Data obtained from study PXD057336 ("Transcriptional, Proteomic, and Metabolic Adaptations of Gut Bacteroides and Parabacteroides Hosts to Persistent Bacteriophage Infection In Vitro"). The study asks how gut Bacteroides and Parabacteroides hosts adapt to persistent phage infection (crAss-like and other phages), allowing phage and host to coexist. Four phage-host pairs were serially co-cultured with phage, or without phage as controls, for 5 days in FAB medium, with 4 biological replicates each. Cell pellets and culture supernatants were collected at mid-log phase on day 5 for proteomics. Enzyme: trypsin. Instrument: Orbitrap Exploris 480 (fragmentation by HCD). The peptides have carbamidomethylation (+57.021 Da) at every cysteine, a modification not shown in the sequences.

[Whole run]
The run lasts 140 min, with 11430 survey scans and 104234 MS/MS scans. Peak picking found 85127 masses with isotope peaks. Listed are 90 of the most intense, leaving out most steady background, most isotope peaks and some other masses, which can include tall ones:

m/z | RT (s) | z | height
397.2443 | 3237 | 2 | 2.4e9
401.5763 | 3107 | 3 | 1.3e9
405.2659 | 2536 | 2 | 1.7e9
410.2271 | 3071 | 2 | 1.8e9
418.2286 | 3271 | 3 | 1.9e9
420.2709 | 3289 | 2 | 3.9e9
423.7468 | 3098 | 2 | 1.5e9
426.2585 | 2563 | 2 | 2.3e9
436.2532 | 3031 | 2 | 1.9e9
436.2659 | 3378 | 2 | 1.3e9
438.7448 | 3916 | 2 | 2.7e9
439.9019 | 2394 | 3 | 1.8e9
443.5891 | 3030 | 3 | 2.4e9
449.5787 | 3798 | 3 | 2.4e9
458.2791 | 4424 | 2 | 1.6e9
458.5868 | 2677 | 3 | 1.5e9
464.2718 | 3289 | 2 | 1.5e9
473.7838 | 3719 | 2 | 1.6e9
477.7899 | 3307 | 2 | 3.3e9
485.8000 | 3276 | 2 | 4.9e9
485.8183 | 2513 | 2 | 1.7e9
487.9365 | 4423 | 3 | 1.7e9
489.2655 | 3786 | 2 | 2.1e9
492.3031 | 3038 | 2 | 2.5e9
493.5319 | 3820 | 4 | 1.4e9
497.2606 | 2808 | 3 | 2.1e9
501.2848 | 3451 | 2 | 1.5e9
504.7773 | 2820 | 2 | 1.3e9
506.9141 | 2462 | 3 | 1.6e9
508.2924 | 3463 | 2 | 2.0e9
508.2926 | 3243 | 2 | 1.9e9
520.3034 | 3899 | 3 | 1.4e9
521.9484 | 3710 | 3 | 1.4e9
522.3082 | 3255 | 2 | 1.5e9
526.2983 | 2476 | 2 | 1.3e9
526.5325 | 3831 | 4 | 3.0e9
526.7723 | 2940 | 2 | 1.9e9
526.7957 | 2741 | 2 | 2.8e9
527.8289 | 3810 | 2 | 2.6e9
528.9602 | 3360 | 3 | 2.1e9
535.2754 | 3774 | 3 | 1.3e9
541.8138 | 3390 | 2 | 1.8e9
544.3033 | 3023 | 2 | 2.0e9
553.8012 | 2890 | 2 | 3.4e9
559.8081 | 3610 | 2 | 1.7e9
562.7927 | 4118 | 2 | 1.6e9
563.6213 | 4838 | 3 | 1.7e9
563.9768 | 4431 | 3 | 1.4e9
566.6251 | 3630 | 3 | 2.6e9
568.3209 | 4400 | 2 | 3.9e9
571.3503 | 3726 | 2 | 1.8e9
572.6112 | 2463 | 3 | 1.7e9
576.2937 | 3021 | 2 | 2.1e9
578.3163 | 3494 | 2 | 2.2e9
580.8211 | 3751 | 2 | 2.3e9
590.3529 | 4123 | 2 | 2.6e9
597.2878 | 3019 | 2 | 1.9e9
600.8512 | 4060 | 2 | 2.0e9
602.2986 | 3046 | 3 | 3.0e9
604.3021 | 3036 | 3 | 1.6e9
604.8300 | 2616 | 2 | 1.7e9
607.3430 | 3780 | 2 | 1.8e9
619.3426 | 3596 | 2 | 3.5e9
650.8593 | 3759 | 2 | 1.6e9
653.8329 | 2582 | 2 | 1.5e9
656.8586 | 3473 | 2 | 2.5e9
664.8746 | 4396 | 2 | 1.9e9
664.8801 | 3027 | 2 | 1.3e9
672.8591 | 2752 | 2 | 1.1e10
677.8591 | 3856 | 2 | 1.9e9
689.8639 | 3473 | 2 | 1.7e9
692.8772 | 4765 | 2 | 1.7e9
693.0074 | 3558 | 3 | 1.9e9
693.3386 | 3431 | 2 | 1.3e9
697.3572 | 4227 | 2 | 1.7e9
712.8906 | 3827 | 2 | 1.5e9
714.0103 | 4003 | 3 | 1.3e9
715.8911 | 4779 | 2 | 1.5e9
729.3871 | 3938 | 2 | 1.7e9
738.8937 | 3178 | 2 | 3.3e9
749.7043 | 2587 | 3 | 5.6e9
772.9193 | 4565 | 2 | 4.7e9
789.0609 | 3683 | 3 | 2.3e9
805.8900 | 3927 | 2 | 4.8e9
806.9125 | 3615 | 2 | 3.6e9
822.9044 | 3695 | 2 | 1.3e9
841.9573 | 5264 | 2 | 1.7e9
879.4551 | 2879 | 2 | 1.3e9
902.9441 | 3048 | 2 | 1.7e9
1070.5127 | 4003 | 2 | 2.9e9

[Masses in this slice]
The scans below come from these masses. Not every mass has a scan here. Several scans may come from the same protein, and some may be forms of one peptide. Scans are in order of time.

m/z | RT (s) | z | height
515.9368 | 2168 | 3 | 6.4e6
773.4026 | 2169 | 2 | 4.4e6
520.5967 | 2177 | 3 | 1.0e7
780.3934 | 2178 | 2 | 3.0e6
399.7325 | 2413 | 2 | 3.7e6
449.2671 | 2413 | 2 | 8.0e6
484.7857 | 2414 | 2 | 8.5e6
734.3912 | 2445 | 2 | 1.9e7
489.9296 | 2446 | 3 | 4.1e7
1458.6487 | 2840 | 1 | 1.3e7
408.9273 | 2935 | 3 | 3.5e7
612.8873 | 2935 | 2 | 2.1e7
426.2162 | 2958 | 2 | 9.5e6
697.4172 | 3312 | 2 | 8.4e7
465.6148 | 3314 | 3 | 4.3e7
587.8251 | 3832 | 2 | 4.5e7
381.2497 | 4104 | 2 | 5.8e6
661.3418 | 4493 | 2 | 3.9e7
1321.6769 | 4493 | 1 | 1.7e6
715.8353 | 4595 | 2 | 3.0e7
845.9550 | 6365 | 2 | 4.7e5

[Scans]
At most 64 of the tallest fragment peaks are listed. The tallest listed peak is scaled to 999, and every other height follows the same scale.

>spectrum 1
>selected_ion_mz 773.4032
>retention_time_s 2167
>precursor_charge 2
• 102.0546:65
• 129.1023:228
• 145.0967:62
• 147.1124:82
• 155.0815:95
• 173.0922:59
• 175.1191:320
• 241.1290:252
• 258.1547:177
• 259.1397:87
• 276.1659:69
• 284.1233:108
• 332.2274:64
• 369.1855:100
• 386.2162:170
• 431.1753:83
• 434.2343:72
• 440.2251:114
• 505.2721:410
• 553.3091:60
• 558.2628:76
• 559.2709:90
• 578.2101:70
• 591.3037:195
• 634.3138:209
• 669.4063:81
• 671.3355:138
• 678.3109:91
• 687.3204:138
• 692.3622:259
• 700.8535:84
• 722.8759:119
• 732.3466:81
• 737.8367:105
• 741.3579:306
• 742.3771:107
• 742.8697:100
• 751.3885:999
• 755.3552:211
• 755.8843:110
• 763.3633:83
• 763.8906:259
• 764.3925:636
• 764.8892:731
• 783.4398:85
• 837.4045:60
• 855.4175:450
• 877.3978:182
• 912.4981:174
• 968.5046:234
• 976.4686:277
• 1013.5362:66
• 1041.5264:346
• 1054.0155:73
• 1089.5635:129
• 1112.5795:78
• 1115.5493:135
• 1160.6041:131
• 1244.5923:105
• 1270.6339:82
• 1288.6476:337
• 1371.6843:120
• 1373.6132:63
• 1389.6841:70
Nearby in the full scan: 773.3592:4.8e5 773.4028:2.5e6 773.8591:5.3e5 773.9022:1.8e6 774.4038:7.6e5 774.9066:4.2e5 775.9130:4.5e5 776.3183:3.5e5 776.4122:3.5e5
Top hit: TRQAIVNEEAGTTR - confident
Source protein: GTPase Der (der, A0A3E4KPI7, Bacteroides intestinalis)
Fragment annotation: {"102.05": "imm. E", "175.12": "y1", "241.13": "b2-NH3", "258.15": "b2", "259.14": "y2-NH3", "276.17": "y2", "369.19": "b3-NH3", "386.22": "b3", "434.23": "y4", "440.23": "b4-NH3", "505.27": "y5", "553.31": "b5-NH3", "634.31": "y6", "669.41": "b6", "722.88": "y13²⁺", "763.36": "y7", "764.39": "p-H2O²⁺", "764.89": "p-NH3²⁺", "783.44": "b7", "877.40": "y8", "912.50": "b8", "976.47": "y9", "1013.54": "a9", "1041.53": "b9", "1089.56": "y10", "1112.58": "b10", "1160.60": "y11", "1270.63": "b12", "1288.65": "y12", "1371.68": "b13"}

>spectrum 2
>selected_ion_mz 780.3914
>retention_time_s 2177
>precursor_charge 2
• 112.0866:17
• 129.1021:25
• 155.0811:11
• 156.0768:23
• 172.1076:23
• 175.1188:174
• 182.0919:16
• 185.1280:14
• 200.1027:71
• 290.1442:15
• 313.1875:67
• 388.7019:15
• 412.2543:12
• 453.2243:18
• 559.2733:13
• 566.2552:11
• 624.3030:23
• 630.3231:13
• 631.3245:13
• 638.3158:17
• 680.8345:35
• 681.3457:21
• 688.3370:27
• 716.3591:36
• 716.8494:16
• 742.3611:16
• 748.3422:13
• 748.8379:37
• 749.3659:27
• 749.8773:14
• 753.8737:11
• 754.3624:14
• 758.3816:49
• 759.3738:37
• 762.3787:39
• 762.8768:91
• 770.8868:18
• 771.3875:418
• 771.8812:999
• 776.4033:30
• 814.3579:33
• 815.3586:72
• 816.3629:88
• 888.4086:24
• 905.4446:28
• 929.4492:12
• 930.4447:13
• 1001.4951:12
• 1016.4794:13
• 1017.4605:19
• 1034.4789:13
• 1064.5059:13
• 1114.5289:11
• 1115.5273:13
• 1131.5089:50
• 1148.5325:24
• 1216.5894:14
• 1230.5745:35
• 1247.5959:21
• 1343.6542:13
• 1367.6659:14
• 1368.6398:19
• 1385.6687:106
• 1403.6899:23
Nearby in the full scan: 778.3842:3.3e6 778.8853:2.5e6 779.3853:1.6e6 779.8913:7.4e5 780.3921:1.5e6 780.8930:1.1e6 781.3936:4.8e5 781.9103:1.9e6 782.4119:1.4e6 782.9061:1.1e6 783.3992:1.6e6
Top hit: QAIVNEEAGTTRDR - confident
Source protein: GTPase Der (der, A0A3E4KPI7, Bacteroides intestinalis)
Fragment annotation: {"112.09": "imm. R-NH3", "172.11": "a2", "175.12": "y1", "182.09": "b2-H2O", "185.13": "internal AI", "200.10": "b2", "290.14": "y2", "313.19": "b3", "388.70": "y7²⁺", "412.25": "b4", "453.22": "y8²⁺", "566.26": "y10-NH3²⁺", "624.30": "y11²⁺", "630.32": "y5-H2O", "631.32": "y5-NH3", "638.32": "b6-NH3", "680.83": "y12²⁺", "688.34": "y6-NH3", "716.36": "y13²⁺", "758.38": "y7-H2O", "759.37": "y7-NH3", "771.39": "p-H2O²⁺", "771.88": "p-NH3²⁺", "776.40": "y7", "888.41": "y8-NH3", "905.44": "y8", "1016.48": "y9-H2O", "1017.46": "y9-NH3", "1034.48": "y9", "1114.53": "b11", "1115.53": "b11 iso1", "1131.51": "y10-NH3", "1148.53": "y10", "1230.57": "y11-NH3", "1247.60": "y11", "1343.65": "y12-NH3", "1367.67": "b13-H2O", "1368.64": "b13-NH3", "1385.67": "b13"}

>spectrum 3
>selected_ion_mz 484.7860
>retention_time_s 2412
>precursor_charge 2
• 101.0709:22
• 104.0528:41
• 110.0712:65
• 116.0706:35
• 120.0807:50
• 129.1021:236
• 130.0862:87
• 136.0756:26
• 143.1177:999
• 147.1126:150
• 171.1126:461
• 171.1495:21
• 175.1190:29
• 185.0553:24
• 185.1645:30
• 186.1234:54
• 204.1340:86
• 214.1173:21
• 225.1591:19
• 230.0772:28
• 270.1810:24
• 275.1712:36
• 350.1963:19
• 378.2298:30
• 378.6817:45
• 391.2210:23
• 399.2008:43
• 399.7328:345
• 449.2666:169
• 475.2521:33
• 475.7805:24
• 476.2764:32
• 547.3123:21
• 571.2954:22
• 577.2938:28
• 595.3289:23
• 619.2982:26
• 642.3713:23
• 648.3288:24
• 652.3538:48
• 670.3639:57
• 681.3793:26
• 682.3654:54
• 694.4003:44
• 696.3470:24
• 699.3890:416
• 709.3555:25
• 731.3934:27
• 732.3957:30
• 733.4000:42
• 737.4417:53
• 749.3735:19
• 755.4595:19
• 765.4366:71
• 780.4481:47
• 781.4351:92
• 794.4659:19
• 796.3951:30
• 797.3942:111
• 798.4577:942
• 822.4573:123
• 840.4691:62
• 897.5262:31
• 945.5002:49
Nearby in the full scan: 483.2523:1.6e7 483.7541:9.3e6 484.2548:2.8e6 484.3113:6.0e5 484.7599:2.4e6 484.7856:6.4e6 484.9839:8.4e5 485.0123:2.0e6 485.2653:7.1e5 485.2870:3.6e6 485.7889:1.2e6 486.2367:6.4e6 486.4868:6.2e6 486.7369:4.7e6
Top hit: AVVGRPNAGK - confident
Source protein: GTPase Der (der, A0A3E4KPI7, Bacteroides intestinalis)
Fragment annotation: {"129.10": "y1-H2O", "130.09": "y1-NH3", "143.12": "a2", "147.11": "y1", "171.11": "b2", "186.12": "y2-H2O", "204.13": "y2", "270.18": "b3", "275.17": "y3", "350.20": "y7²⁺", "391.22": "y8-NH3²⁺", "399.73": "y8²⁺", "449.27": "y9²⁺", "475.78": "p-H2O²⁺", "476.28": "p-NH3²⁺", "642.37": "y6", "682.37": "y7-NH3", "694.40": "b7", "699.39": "y7", "737.44": "a8", "765.44": "b8", "781.44": "y8-NH3", "794.47": "a9", "798.46": "y8", "822.46": "b9", "897.53": "y9"}

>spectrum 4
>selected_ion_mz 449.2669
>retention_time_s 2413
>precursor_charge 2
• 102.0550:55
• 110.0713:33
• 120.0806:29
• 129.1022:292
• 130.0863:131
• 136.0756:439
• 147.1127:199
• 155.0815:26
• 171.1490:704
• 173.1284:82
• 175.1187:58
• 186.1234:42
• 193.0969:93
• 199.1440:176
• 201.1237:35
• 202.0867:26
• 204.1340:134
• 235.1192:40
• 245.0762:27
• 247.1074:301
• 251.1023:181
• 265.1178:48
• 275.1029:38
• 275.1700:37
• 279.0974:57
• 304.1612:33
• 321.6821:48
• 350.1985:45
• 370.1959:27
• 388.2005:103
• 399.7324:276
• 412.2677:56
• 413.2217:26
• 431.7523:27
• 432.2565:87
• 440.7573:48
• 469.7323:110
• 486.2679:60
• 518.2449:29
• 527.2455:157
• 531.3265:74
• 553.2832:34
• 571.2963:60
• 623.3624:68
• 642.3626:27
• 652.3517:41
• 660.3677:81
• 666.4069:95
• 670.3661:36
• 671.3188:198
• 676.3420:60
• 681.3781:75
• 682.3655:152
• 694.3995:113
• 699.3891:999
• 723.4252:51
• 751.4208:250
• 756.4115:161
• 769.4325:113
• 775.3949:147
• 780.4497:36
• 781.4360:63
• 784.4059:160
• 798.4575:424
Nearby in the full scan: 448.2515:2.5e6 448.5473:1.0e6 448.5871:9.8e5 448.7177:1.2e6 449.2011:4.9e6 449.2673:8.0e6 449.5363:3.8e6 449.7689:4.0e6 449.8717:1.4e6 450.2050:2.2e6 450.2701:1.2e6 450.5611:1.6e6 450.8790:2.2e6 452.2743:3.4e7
Compared with scan 3, the neutral mass is about 71.04 Da lighter. The two peak together, so the shorter may have broken off the longer in the ion source. The peaks in common include that scan's y1, y2, y3, y6, y7, y7²⁺, y8 and y8²⁺. Moved by the same mass: scan 3's b3 to 199.14 (b2 here), b7 to 623.36 (b6 here), b8 to 694.40 (b7 here), b9 to 751.42 (b8 here).
Top hit: VVGRPNAGK - confident
Source protein: GTPase Der (der, A0A3E4KPI7, Bacteroides intestinalis)
Fragment annotation: {"129.10": "y1-H2O", "130.09": "y1-NH3", "147.11": "y1", "171.15": "a2", "186.12": "y2-H2O", "199.14": "b2", "204.13": "y2", "275.17": "y3", "350.20": "y7²⁺", "399.73": "y8²⁺", "412.27": "b4", "440.76": "p-NH3²⁺", "486.27": "y5", "623.36": "b6", "642.36": "y6", "666.41": "a7", "682.37": "y7-NH3", "694.40": "b7", "699.39": "y7", "723.43": "a8", "751.42": "b8", "781.44": "y8-NH3", "798.46": "y8"}

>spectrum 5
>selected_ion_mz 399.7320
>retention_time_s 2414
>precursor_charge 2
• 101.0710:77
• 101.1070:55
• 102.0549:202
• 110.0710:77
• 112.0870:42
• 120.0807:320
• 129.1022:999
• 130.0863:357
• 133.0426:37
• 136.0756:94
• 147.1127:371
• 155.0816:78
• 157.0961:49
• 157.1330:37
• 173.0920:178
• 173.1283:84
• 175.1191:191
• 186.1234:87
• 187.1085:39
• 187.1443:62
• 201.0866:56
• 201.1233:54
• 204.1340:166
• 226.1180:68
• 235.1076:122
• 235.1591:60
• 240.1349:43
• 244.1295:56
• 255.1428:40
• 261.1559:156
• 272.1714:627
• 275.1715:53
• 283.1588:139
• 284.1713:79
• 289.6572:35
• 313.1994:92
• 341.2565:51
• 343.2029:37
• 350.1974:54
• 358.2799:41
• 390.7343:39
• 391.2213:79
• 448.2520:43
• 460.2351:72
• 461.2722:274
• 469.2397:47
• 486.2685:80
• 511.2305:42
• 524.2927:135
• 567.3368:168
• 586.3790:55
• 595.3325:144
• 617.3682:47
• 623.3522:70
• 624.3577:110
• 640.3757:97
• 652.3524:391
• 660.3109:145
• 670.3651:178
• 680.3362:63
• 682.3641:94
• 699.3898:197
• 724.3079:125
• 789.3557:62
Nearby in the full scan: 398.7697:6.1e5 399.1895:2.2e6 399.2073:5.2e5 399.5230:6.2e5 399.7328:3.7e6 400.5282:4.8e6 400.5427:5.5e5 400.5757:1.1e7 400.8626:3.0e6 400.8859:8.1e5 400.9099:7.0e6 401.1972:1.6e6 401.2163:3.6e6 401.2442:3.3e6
Against scan 4, this peptide measures about 99.07 Da lighter. The two peak together, so the shorter may have broken off the longer in the ion source. The peaks in common include that scan's y1, y2, y3, y5, y7 and y7²⁺. Moved by the same mass: that scan's b4 to 313.20 (b3 here), b6 to 524.29 (b5 here), b7 to 595.33 (b6 here), b8 to 652.35 (b7 here).
Top hit: VGRPNAGK - confident
Source protein: GTPase Der (der, A0A3E4KPI7, Bacteroides intestinalis)
Fragment annotation: {"101.11": "imm. K", "112.09": "imm. R-NH3", "129.10": "a2", "130.09": "y1-NH3", "147.11": "y1", "157.10": "b2", "186.12": "y2-H2O", "187.11": "y2-NH3", "204.13": "y2", "275.17": "y3", "289.66": "b6-NH3²⁺", "313.20": "b3", "350.20": "y7²⁺", "391.22": "p-NH3²⁺", "469.24": "y5-NH3", "486.27": "y5", "524.29": "b5", "567.34": "a6", "595.33": "b6", "624.36": "a7", "652.35": "b7", "682.36": "y7-NH3", "699.39": "y7"}

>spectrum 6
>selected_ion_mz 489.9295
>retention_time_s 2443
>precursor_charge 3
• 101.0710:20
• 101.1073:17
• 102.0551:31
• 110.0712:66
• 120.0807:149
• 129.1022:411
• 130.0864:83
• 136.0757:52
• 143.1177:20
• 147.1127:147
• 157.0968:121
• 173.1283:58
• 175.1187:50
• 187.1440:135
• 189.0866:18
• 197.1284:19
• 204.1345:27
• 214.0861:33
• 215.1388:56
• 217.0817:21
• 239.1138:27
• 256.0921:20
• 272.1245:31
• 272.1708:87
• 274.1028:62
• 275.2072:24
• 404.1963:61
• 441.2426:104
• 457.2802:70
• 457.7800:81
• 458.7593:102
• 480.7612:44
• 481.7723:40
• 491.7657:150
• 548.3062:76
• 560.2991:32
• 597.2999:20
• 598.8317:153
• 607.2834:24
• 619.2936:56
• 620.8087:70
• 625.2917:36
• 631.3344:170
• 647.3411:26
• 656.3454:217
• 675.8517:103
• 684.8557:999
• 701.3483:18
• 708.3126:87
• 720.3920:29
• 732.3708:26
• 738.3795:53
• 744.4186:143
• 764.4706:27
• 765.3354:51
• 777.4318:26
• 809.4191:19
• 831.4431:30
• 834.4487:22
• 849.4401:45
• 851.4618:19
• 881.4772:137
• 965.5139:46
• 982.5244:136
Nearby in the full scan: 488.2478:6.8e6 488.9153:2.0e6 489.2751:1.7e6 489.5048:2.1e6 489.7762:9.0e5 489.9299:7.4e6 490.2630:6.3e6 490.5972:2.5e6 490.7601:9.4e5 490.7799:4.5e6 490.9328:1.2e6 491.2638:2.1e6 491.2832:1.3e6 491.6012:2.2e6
Top hit: VGDTITHIARPCK - confident
Source protein: Elongation factor 4 (lepA, A0AAQ0LQW8, Bacteroides intestinalis)
Fragment annotation: {"101.11": "imm. K", "110.07": "imm. H", "129.10": "a2", "130.09": "y1-NH3", "147.11": "y1", "157.10": "b2", "187.14": "internal TI-CO", "189.09": "internal DT-CO", "197.13": "internal TI-H2O", "215.14": "internal TI", "217.08": "internal DT", "239.11": "internal TH", "256.09": "internal GDT-H2O", "272.12": "b3", "274.10": "internal GDT", "404.20": "y3", "441.24": "y7²⁺", "491.77": "y8²⁺", "548.31": "y9²⁺", "560.30": "y4", "598.83": "y10²⁺", "631.33": "y5", "647.34": "y11-H2O²⁺", "656.35": "y11²⁺", "675.85": "y12-H2O²⁺", "684.86": "y12²⁺", "744.42": "y6", "881.48": "y7", "982.52": "y8"}

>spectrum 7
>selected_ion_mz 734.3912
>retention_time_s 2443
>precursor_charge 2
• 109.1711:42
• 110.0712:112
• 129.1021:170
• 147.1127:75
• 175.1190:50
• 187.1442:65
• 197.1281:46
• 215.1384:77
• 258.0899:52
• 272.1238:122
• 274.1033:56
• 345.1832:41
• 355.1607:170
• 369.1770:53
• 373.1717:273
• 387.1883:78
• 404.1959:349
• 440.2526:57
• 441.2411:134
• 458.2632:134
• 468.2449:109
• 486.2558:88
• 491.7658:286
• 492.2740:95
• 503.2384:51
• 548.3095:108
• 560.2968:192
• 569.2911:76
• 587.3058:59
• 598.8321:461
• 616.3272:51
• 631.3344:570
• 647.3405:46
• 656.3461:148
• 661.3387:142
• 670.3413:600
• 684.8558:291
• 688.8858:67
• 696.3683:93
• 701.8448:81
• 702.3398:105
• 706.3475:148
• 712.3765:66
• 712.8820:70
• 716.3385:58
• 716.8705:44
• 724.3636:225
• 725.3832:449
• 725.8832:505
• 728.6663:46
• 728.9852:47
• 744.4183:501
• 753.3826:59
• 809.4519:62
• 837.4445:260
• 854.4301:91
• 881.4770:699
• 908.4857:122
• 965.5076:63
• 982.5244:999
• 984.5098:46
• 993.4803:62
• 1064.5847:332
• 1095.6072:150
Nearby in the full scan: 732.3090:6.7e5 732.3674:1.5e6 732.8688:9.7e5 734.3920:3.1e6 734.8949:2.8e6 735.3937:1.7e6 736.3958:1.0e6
The same neutral mass as scan 6, in a different charge state and at about the same time. Shared peaks include that scan's y7, y7²⁺, y8, y8²⁺, y9²⁺, y10²⁺, y11²⁺ and y12²⁺.
Top hit: VGDTITHIARPCK - confident
Source protein: Elongation factor 4 (lepA, A0AAQ0LQW8, Bacteroides intestinalis)
Fragment annotation: {"110.07": "imm. H", "129.10": "a2", "147.11": "y1", "187.14": "internal TI-CO", "197.13": "internal TI-H2O", "215.14": "internal TI", "258.09": "internal PC", "272.12": "b3", "274.10": "internal GDT", "355.16": "b4-H2O", "373.17": "b4", "387.19": "internal GDTI", "404.20": "y3", "441.24": "y7²⁺", "458.26": "a5", "468.24": "b5-H2O", "486.26": "b5", "491.77": "y8²⁺", "548.31": "y9²⁺", "560.30": "y4", "569.29": "b6-H2O", "587.31": "b6", "598.83": "y10²⁺", "631.33": "y5", "647.34": "y11-H2O²⁺", "656.35": "y11²⁺", "661.34": "b12²⁺", "684.86": "y12²⁺", "696.37": "a7", "706.35": "b7-H2O", "724.36": "b7", "725.38": "p-H2O²⁺", "725.88": "p-NH3²⁺", "744.42": "y6", "809.45": "a8", "837.44": "b8", "881.48": "y7", "908.49": "b9", "982.52": "y8", "1064.58": "b10", "1095.61": "y9"}

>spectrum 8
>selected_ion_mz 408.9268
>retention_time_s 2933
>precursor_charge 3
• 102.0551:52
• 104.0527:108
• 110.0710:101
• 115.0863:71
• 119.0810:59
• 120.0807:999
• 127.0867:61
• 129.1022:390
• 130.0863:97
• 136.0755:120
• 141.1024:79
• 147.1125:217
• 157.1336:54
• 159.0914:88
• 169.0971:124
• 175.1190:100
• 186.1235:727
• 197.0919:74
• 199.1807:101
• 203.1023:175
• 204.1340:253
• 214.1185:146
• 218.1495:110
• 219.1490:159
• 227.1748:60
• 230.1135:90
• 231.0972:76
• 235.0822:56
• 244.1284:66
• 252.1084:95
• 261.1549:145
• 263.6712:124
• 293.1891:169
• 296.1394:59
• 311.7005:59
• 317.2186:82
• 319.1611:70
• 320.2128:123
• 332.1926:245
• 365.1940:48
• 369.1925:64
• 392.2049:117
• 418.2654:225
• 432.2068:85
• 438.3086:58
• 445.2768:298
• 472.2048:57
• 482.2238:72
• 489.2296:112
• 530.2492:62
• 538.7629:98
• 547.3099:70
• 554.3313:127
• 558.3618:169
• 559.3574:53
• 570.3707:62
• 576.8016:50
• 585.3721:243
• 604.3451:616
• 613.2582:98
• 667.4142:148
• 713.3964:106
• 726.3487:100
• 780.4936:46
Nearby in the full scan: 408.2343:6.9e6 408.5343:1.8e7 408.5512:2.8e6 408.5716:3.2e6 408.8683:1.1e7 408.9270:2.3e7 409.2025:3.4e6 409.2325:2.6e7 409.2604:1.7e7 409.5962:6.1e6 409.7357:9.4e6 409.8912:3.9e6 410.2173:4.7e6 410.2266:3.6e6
Top hit: TQKPVLLIANK - confident
Source protein: GTPase Der (der, A0A3E4KPI7, Bacteroides intestinalis)
Fragment annotation: {"129.10": "y1-H2O", "130.09": "y1-NH3", "147.11": "y1", "230.11": "b2", "244.13": "y2-NH3", "261.15": "y2", "332.19": "y3", "445.28": "y4", "554.33": "b5", "558.36": "y5", "667.41": "b6", "780.49": "b7"}

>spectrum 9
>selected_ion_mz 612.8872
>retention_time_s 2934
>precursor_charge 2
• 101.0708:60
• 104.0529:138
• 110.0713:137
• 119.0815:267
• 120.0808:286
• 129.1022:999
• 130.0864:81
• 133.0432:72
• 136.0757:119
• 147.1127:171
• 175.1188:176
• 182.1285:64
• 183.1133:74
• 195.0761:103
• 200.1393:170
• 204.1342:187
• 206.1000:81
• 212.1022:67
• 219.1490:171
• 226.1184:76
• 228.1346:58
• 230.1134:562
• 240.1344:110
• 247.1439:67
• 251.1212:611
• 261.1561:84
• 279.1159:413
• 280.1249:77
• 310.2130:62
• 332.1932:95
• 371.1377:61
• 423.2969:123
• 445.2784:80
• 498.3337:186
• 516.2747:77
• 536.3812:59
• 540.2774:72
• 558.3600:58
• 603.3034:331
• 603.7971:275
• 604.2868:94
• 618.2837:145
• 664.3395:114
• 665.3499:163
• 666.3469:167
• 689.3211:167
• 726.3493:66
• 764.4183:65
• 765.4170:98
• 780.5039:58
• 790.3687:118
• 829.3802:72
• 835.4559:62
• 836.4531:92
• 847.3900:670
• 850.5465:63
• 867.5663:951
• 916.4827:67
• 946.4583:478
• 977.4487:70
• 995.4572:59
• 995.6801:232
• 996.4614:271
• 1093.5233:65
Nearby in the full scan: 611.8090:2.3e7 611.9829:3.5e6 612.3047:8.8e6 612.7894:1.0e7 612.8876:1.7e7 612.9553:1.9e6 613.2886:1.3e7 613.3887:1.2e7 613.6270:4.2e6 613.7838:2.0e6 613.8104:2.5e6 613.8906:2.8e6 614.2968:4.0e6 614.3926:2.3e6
Same neutral mass as scan 8, in a different charge state and at about the same time. The peaks in common include scan 8's b2, b7, y1, y2, y3, y4 and y5.
Top hit: TQKPVLLIANK - confident
Source protein: GTPase Der (der, A0A3E4KPI7, Bacteroides intestinalis)
Fragment annotation: {"101.07": "imm. Q", "129.10": "y1-H2O", "130.09": "y1-NH3", "147.11": "y1", "212.10": "b2-H2O", "230.11": "b2", "261.16": "y2", "310.21": "internal PVL", "332.19": "y3", "423.30": "internal PVLL", "445.28": "y4", "498.33": "y9²⁺", "536.38": "internal PVLLI", "558.36": "y5", "780.50": "b7", "850.55": "y8-NH3", "867.57": "y8"}
Apparently also in the isolation window: MFVGTAAQEDR/2 at m/z 612.79, with y1 175.12, b2 279.12, y5 618.28, y6 689.32, y7 790.37, y8 847.39, y9 946.46, y10 1093.52

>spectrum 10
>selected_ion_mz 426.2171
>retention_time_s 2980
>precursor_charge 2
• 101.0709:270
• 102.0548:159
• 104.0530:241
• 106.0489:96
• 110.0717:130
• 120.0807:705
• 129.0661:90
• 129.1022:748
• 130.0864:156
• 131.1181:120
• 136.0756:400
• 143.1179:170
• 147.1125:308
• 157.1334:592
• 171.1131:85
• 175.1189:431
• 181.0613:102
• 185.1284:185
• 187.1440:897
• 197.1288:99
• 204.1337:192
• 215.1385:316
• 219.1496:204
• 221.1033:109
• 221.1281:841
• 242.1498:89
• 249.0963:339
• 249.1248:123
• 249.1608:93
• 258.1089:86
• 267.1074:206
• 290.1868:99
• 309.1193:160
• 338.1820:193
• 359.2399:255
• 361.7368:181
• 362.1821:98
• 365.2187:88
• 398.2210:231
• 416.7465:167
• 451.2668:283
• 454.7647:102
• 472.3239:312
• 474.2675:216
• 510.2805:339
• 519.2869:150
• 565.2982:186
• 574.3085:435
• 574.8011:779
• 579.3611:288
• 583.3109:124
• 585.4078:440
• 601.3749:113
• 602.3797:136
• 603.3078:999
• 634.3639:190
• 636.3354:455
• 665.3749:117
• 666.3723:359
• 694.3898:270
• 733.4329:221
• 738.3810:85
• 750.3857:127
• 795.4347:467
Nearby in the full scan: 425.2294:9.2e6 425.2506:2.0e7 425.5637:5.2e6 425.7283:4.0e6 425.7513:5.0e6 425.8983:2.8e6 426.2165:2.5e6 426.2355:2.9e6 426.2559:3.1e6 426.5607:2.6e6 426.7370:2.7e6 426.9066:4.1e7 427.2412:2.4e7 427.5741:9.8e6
Top hit: TFEDAIR - confident
Source protein: GTPase Der (der, A0A3E4KPI7, Bacteroides intestinalis)
Fragment annotation: {"102.05": "imm. E", "120.08": "imm. F", "175.12": "y1", "221.13": "a2", "249.12": "b2", "359.24": "y3", "474.27": "y4", "603.31": "y5", "750.39": "y6"}
Apparently also in the isolation window: IQELTDKIYR/3 at m/z 426.91, with b2 242.15, y2 338.18, y3 451.27, y4 579.36, y5 694.39, y6 795.43

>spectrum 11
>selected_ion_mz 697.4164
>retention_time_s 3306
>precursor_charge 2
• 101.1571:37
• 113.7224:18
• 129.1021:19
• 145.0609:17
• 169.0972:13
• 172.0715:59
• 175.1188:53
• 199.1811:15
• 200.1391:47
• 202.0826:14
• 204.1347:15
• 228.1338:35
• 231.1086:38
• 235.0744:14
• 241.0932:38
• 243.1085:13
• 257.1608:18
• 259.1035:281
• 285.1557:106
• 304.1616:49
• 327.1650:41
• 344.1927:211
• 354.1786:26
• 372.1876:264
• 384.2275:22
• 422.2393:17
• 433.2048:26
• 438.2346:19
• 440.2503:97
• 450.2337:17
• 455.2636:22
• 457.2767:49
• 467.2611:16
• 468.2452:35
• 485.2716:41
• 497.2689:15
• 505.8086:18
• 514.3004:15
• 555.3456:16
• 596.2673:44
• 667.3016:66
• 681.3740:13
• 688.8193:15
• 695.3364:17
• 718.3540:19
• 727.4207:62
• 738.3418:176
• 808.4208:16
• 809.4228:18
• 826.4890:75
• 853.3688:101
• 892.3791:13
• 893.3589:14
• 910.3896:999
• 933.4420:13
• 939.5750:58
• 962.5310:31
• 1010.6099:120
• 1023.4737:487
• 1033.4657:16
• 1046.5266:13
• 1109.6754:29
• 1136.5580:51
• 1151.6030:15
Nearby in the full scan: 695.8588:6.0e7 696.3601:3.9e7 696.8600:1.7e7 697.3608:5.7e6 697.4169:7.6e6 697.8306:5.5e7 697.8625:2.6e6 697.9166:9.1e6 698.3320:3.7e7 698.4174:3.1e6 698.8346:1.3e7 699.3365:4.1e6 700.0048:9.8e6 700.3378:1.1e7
Top hit: GNLVAIVGRPNVGK - probable; else GNIVAIVGRPNVGK - unlikely
I/L variants: identical fragment masses.
Source protein: GTPase Der (der, A0A3E4KPI7, Bacteroides intestinalis)
Fragment annotation under the best match: {"129.10": "y1-H2O", "172.07": "b2", "204.13": "y2", "257.16": "a3", "285.16": "b3", "384.23": "b4", "438.23": "b5-NH3", "455.26": "b5", "497.27": "y5-NH3", "505.81": "y10²⁺", "514.30": "y5", "555.35": "y11²⁺", "727.42": "y7", "826.49": "y8", "939.58": "y9", "1010.61": "y10", "1109.68": "y11"}
Apparently also in the isolation window: GSNLIGDAAYEER/2 at m/z 697.83, with b2 145.06, y1 175.12, b3 259.10, y2 304.16, b4 372.19, y3 433.20, b5 485.27, y4 596.27, y5 667.30, y6 738.34, y7 853.37, y8 910.39, y9 1023.47, y10 1136.56

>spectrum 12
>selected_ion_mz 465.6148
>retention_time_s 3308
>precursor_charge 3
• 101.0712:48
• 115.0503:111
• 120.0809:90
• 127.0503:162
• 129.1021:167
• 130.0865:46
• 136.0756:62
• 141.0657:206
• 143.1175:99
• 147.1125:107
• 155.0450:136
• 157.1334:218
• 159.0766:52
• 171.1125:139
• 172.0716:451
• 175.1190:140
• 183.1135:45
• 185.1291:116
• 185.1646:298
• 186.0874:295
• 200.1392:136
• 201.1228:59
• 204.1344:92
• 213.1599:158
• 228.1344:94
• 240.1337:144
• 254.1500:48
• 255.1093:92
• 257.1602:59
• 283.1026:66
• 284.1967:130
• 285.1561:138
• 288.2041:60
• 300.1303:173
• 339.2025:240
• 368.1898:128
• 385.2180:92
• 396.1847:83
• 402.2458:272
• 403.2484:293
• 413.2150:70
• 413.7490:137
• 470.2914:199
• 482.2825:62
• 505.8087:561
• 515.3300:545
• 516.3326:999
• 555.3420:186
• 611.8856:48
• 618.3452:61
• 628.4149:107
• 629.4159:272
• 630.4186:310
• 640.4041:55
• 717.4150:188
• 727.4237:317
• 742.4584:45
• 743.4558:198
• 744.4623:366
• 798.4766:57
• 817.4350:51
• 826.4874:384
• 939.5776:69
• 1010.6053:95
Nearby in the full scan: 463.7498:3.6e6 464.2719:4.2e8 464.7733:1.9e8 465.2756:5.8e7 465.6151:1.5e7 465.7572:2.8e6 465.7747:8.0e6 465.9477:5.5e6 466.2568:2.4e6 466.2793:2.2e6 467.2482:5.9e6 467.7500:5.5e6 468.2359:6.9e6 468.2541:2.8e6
Top hit: GNLVAIVGRPNVGK as its M+1 isotope - confident
Source protein: GTPase Der (der, A0A3E4KPI7, Bacteroides intestinalis)
Fragment annotation: {"129.10": "y1-H2O", "130.09": "y1-NH3", "147.11": "y1", "155.05": "b2-NH3", "172.07": "b2", "204.13": "y2", "257.16": "a3", "284.20": "internal LVA", "285.16": "b3", "413.75": "y8²⁺", "470.29": "y9²⁺", "505.81": "y10²⁺", "555.34": "y11²⁺", "611.89": "y12²⁺", "727.42": "y7", "826.49": "y8", "939.58": "y9", "1010.61": "y10"}

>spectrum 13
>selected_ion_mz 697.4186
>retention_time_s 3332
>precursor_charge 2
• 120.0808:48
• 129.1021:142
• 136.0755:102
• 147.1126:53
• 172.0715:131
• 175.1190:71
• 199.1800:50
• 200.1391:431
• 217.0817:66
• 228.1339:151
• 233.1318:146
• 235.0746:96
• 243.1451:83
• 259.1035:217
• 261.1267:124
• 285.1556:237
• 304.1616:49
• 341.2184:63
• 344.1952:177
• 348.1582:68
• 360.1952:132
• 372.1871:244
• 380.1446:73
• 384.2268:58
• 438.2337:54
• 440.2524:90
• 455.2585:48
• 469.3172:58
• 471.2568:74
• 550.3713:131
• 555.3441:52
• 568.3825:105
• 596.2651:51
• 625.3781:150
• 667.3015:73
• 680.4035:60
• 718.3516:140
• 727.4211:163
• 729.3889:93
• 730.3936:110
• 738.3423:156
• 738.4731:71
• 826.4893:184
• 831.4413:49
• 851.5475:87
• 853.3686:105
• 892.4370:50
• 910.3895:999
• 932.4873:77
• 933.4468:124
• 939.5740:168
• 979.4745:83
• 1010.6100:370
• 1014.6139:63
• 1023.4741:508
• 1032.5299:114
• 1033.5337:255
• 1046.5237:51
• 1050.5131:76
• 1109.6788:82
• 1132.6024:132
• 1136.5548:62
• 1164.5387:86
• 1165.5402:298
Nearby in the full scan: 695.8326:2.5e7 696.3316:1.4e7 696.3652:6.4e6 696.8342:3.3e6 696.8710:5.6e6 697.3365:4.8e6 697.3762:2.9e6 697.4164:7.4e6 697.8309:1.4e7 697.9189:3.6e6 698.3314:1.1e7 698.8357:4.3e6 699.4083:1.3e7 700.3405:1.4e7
The same precursor as scan 11 and at about the same time. Recurring here: scan 11's b4, b5, y7, y8, y9, y10, y11 and y11²⁺.
Top hit: GNLVAIVGRPNVGK - probable; else GNIVAIVGRPNVGK - unlikely
I/L variants: identical fragment masses.
Source protein: GTPase Der (der, A0A3E4KPI7, Bacteroides intestinalis)
Fragment annotation under the best match: {"129.10": "y1-H2O", "147.11": "y1", "172.07": "b2", "285.16": "b3", "384.23": "b4", "438.23": "b5-NH3", "455.26": "b5", "555.34": "y11²⁺", "727.42": "y7", "826.49": "y8", "939.57": "y9", "1010.61": "y10", "1109.68": "y11"}
Apparently also in the isolation window: GSNLIGDAAYEER/2 at m/z 697.83, with y1 175.12, b3 259.10, y2 304.16, b4 372.19, y4 596.27, y5 667.30, y6 738.34, y7 853.37, y8 910.39, y9 1023.47, y10 1136.55

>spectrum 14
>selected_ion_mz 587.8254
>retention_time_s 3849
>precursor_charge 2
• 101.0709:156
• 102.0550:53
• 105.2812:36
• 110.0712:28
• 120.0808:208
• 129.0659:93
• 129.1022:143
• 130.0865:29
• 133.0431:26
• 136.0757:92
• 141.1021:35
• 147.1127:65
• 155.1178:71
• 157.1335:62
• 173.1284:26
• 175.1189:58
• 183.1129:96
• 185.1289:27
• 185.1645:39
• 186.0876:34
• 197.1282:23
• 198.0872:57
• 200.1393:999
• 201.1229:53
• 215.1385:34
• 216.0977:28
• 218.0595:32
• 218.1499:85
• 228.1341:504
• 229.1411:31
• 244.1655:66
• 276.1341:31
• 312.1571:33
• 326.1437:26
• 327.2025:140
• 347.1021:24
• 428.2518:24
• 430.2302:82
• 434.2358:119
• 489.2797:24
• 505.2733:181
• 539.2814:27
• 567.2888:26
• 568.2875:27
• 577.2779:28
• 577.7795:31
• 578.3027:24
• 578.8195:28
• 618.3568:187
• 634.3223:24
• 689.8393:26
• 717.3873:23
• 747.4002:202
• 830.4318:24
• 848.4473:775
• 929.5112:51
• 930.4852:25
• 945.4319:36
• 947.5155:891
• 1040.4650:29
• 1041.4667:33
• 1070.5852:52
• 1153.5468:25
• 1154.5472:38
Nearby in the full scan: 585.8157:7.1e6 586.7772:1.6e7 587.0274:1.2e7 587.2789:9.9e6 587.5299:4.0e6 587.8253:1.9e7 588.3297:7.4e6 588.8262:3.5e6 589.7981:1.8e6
Top hit: NIVTEIAGTTR - confident
Source protein: GTPase Der (der, A0A3E4KPI7, Bacteroides intestinalis)
Fragment annotation: {"102.06": "imm. E", "157.13": "internal IA-CO", "173.13": "internal VT-CO", "175.12": "y1", "183.11": "internal VT-H2O", "185.13": "internal IA", "200.14": "a2", "201.12": "internal VT", "228.13": "b2", "327.20": "b3", "428.25": "b4", "434.24": "y4", "505.27": "y5", "539.28": "b5-H2O", "578.82": "p-H2O²⁺", "618.36": "y6", "747.40": "y7", "830.43": "y8-H2O", "848.45": "y8", "929.51": "y9-H2O", "930.49": "y9-NH3", "947.52": "y9"}
Apparently also in the isolation window: GAGSAIGCEFQILDDDKHPDAK/4 at m/z 586.78, with b2 129.07, y1 147.11, b3 186.09, y2 218.15, y4 430.23, y5 567.29, y9 1040.47, y10 1153.55

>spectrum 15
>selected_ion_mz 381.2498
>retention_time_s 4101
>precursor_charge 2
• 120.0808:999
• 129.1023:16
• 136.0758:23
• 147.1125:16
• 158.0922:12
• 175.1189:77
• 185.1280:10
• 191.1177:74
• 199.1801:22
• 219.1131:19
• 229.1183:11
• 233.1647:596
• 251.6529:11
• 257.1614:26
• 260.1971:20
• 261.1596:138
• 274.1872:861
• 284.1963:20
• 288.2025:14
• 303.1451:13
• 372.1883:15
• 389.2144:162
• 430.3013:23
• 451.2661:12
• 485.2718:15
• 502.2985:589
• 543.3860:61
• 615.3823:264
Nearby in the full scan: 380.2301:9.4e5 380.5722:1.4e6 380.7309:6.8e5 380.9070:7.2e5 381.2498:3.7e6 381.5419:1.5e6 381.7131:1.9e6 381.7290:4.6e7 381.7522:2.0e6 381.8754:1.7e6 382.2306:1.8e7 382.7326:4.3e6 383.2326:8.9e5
Top hit: AFLAVLK - likely
Source protein: Elongation factor 4 (lepA, A0AAQ0LQW8, Bacteroides intestinalis), if the peptide is right
Fragment annotation: {"120.08": "imm. F", "129.10": "y1-H2O", "147.11": "y1", "185.13": "internal LA", "191.12": "a2", "219.11": "b2", "233.16": "internal FL-CO", "260.20": "y2", "261.16": "internal FL", "284.20": "internal LAV", "430.30": "y4", "502.30": "b5", "543.39": "y5", "615.38": "b6"}

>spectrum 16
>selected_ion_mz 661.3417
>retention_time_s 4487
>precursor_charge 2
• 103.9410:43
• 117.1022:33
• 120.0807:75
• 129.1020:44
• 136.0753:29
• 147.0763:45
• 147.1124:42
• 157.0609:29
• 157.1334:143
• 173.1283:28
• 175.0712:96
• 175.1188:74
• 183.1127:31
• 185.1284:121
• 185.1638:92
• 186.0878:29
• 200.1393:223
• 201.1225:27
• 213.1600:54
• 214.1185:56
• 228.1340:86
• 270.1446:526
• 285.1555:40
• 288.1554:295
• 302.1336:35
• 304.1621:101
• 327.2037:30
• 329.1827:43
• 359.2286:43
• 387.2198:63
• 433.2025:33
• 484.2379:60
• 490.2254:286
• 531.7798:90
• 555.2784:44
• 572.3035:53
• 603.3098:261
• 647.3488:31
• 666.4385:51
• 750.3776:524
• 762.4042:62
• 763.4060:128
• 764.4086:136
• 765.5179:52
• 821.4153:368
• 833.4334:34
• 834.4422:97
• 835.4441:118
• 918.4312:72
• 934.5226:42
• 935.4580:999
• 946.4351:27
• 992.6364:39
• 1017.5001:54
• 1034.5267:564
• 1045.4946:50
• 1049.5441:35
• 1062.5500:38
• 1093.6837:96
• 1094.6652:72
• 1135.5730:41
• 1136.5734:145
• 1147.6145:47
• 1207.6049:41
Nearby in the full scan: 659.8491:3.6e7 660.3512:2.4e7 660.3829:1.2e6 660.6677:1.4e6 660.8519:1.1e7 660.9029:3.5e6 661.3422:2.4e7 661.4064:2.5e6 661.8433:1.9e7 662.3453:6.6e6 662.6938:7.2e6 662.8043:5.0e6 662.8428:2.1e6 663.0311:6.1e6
Top hit: SSIVNAFIGEER - confident
Source protein: GTPase Der (der, A0A3E4KPI7, Bacteroides intestinalis)
Fragment annotation: {"120.08": "imm. F", "147.08": "a2", "157.06": "b2-H2O", "173.13": "internal SI-CO", "175.07": "b2", "175.12": "y1", "183.11": "internal SI-H2O", "185.16": "internal IV-CO", "186.09": "internal NA", "201.12": "internal SI", "213.16": "internal IV", "214.12": "internal VN", "270.14": "b3-H2O", "285.16": "internal VNA", "288.16": "b3", "304.16": "y2", "327.20": "internal IVN", "359.23": "a4", "387.22": "b4", "433.20": "y3", "484.24": "b5-NH3", "490.23": "y4", "555.28": "b6-NH3", "572.30": "b6", "603.31": "y5", "750.38": "y6", "821.42": "y7", "918.43": "y8-NH3", "935.46": "y8", "1017.50": "y9-NH3", "1034.53": "y9", "1147.61": "y10"}

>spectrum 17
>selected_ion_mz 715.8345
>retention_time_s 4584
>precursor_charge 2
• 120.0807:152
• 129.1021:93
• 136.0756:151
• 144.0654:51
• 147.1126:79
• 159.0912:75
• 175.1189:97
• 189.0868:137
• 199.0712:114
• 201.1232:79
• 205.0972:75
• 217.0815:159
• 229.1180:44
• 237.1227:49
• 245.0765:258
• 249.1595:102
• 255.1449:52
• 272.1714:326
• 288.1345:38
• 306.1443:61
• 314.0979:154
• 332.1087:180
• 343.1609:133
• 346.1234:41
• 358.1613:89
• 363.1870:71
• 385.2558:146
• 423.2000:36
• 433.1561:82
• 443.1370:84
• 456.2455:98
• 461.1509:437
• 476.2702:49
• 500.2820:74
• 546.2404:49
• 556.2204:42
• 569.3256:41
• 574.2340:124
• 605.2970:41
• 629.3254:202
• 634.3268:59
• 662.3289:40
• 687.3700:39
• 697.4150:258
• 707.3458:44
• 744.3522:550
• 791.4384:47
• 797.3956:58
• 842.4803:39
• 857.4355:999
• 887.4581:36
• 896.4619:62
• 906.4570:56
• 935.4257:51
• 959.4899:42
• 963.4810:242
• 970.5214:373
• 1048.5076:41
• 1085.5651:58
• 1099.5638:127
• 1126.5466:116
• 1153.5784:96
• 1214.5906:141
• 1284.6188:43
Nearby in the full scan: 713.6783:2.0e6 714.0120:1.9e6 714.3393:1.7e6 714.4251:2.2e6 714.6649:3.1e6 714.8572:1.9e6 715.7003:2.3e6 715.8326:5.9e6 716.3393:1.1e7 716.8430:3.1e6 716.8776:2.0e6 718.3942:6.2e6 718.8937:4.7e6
Top hit: DTDEILDEDIPR - confident
Source protein: GTPase Der (der, A0A3E4KPI7, Bacteroides intestinalis)
Fragment annotation: {"175.12": "y1", "189.09": "a2", "199.07": "b2-H2O", "201.12": "internal LD-CO", "217.08": "b2", "229.12": "internal LD", "245.08": "internal DE", "255.14": "y2-NH3", "272.17": "y2", "314.10": "b3-H2O", "332.11": "b3", "346.12": "internal TDE", "358.16": "internal DEI", "385.26": "y3", "433.16": "a4", "443.14": "b4-H2O", "461.15": "b4", "500.28": "y4", "546.24": "a5", "556.22": "b5-H2O", "574.23": "b5", "629.33": "y5", "744.35": "y6", "857.44": "y7", "970.52": "y8", "1099.56": "y9", "1214.59": "y10"}
Apparently also in the isolation window: FGTYGDAMLITDK/2 at m/z 716.34, with y1 147.11, b2 205.10, b3 306.14, y3 363.19, y4 476.27, y7 791.44, y8 906.46, y9 963.48, y10 1126.55, y12 1284.62

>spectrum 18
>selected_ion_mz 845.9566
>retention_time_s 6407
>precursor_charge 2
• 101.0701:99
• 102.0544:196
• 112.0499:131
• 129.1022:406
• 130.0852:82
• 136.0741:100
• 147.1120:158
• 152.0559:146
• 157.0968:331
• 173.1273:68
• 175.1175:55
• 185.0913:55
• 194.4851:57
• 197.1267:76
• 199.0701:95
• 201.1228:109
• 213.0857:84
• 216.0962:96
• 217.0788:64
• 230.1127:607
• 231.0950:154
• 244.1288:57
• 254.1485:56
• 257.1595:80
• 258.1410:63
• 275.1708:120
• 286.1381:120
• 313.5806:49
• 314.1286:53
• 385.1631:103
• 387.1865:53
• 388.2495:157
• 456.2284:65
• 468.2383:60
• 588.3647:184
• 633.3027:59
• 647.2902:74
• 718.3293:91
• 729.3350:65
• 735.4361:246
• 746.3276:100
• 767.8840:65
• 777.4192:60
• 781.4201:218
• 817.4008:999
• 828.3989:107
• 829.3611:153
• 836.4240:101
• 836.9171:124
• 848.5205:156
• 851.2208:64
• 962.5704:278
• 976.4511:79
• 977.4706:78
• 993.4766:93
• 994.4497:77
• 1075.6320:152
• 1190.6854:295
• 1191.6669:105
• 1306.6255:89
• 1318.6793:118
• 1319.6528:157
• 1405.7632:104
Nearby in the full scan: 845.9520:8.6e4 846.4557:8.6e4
Top hit: GVESQDLNIFSLIQK - confident
Source protein: GTPase Der (der, A0A3E4KPI7, Bacteroides intestinalis)
Fragment annotation: {"101.07": "imm. Q", "102.05": "imm. E", "129.10": "a2", "130.09": "y1-NH3", "147.11": "y1", "157.10": "b2", "257.16": "y2-H2O", "258.14": "a3", "275.17": "y2", "286.14": "b3", "388.25": "y3", "588.36": "y5", "729.34": "b7", "735.44": "y6", "848.52": "y7", "962.57": "y8", "1075.63": "y9", "1190.69": "y10", "1405.76": "y12"}

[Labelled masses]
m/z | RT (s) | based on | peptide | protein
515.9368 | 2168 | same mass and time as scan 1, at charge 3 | TRQAIVNEEAGTTR | der
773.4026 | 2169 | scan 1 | TRQAIVNEEAGTTR | der
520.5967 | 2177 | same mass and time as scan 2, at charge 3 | QAIVNEEAGTTRDR | der
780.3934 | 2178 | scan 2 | QAIVNEEAGTTRDR | der
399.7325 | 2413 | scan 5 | VGRPNAGK | der
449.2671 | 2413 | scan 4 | VVGRPNAGK | der
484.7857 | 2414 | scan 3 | AVVGRPNAGK | der
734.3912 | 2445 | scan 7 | VGDTITHIARPCK | lepA
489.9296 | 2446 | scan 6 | VGDTITHIARPCK | lepA
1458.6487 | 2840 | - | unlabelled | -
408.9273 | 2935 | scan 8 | TQKPVLLIANK | der
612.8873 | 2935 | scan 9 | TQKPVLLIANK | der
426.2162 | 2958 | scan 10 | TFEDAIR | der
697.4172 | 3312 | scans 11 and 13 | GNLVAIVGRPNVGK | der
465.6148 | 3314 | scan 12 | GNLVAIVGRPNVGK as its M+1 isotope | der
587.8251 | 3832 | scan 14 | NIVTEIAGTTR | der
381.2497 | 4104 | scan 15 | AFLAVLK (uncertain) | lepA, if the peptide is right
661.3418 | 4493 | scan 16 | SSIVNAFIGEER | der
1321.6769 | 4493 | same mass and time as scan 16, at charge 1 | SSIVNAFIGEER | der
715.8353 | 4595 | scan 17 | DTDEILDEDIPR | der
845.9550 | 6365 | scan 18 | GVESQDLNIFSLIQK | der

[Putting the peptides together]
- Scans 1, 2, 3, 4, 5, 8, 9, 10, 11, 12, 13, 14, 16, 17 and 18: 12 peptides of GTPase Der (der, A0A3E4KPI7, Bacteroides intestinalis). These scans cover residues 2-15, 25-40, 110-120, 166-177, 179-211, 270-284 and 309-315 of its 437 residues.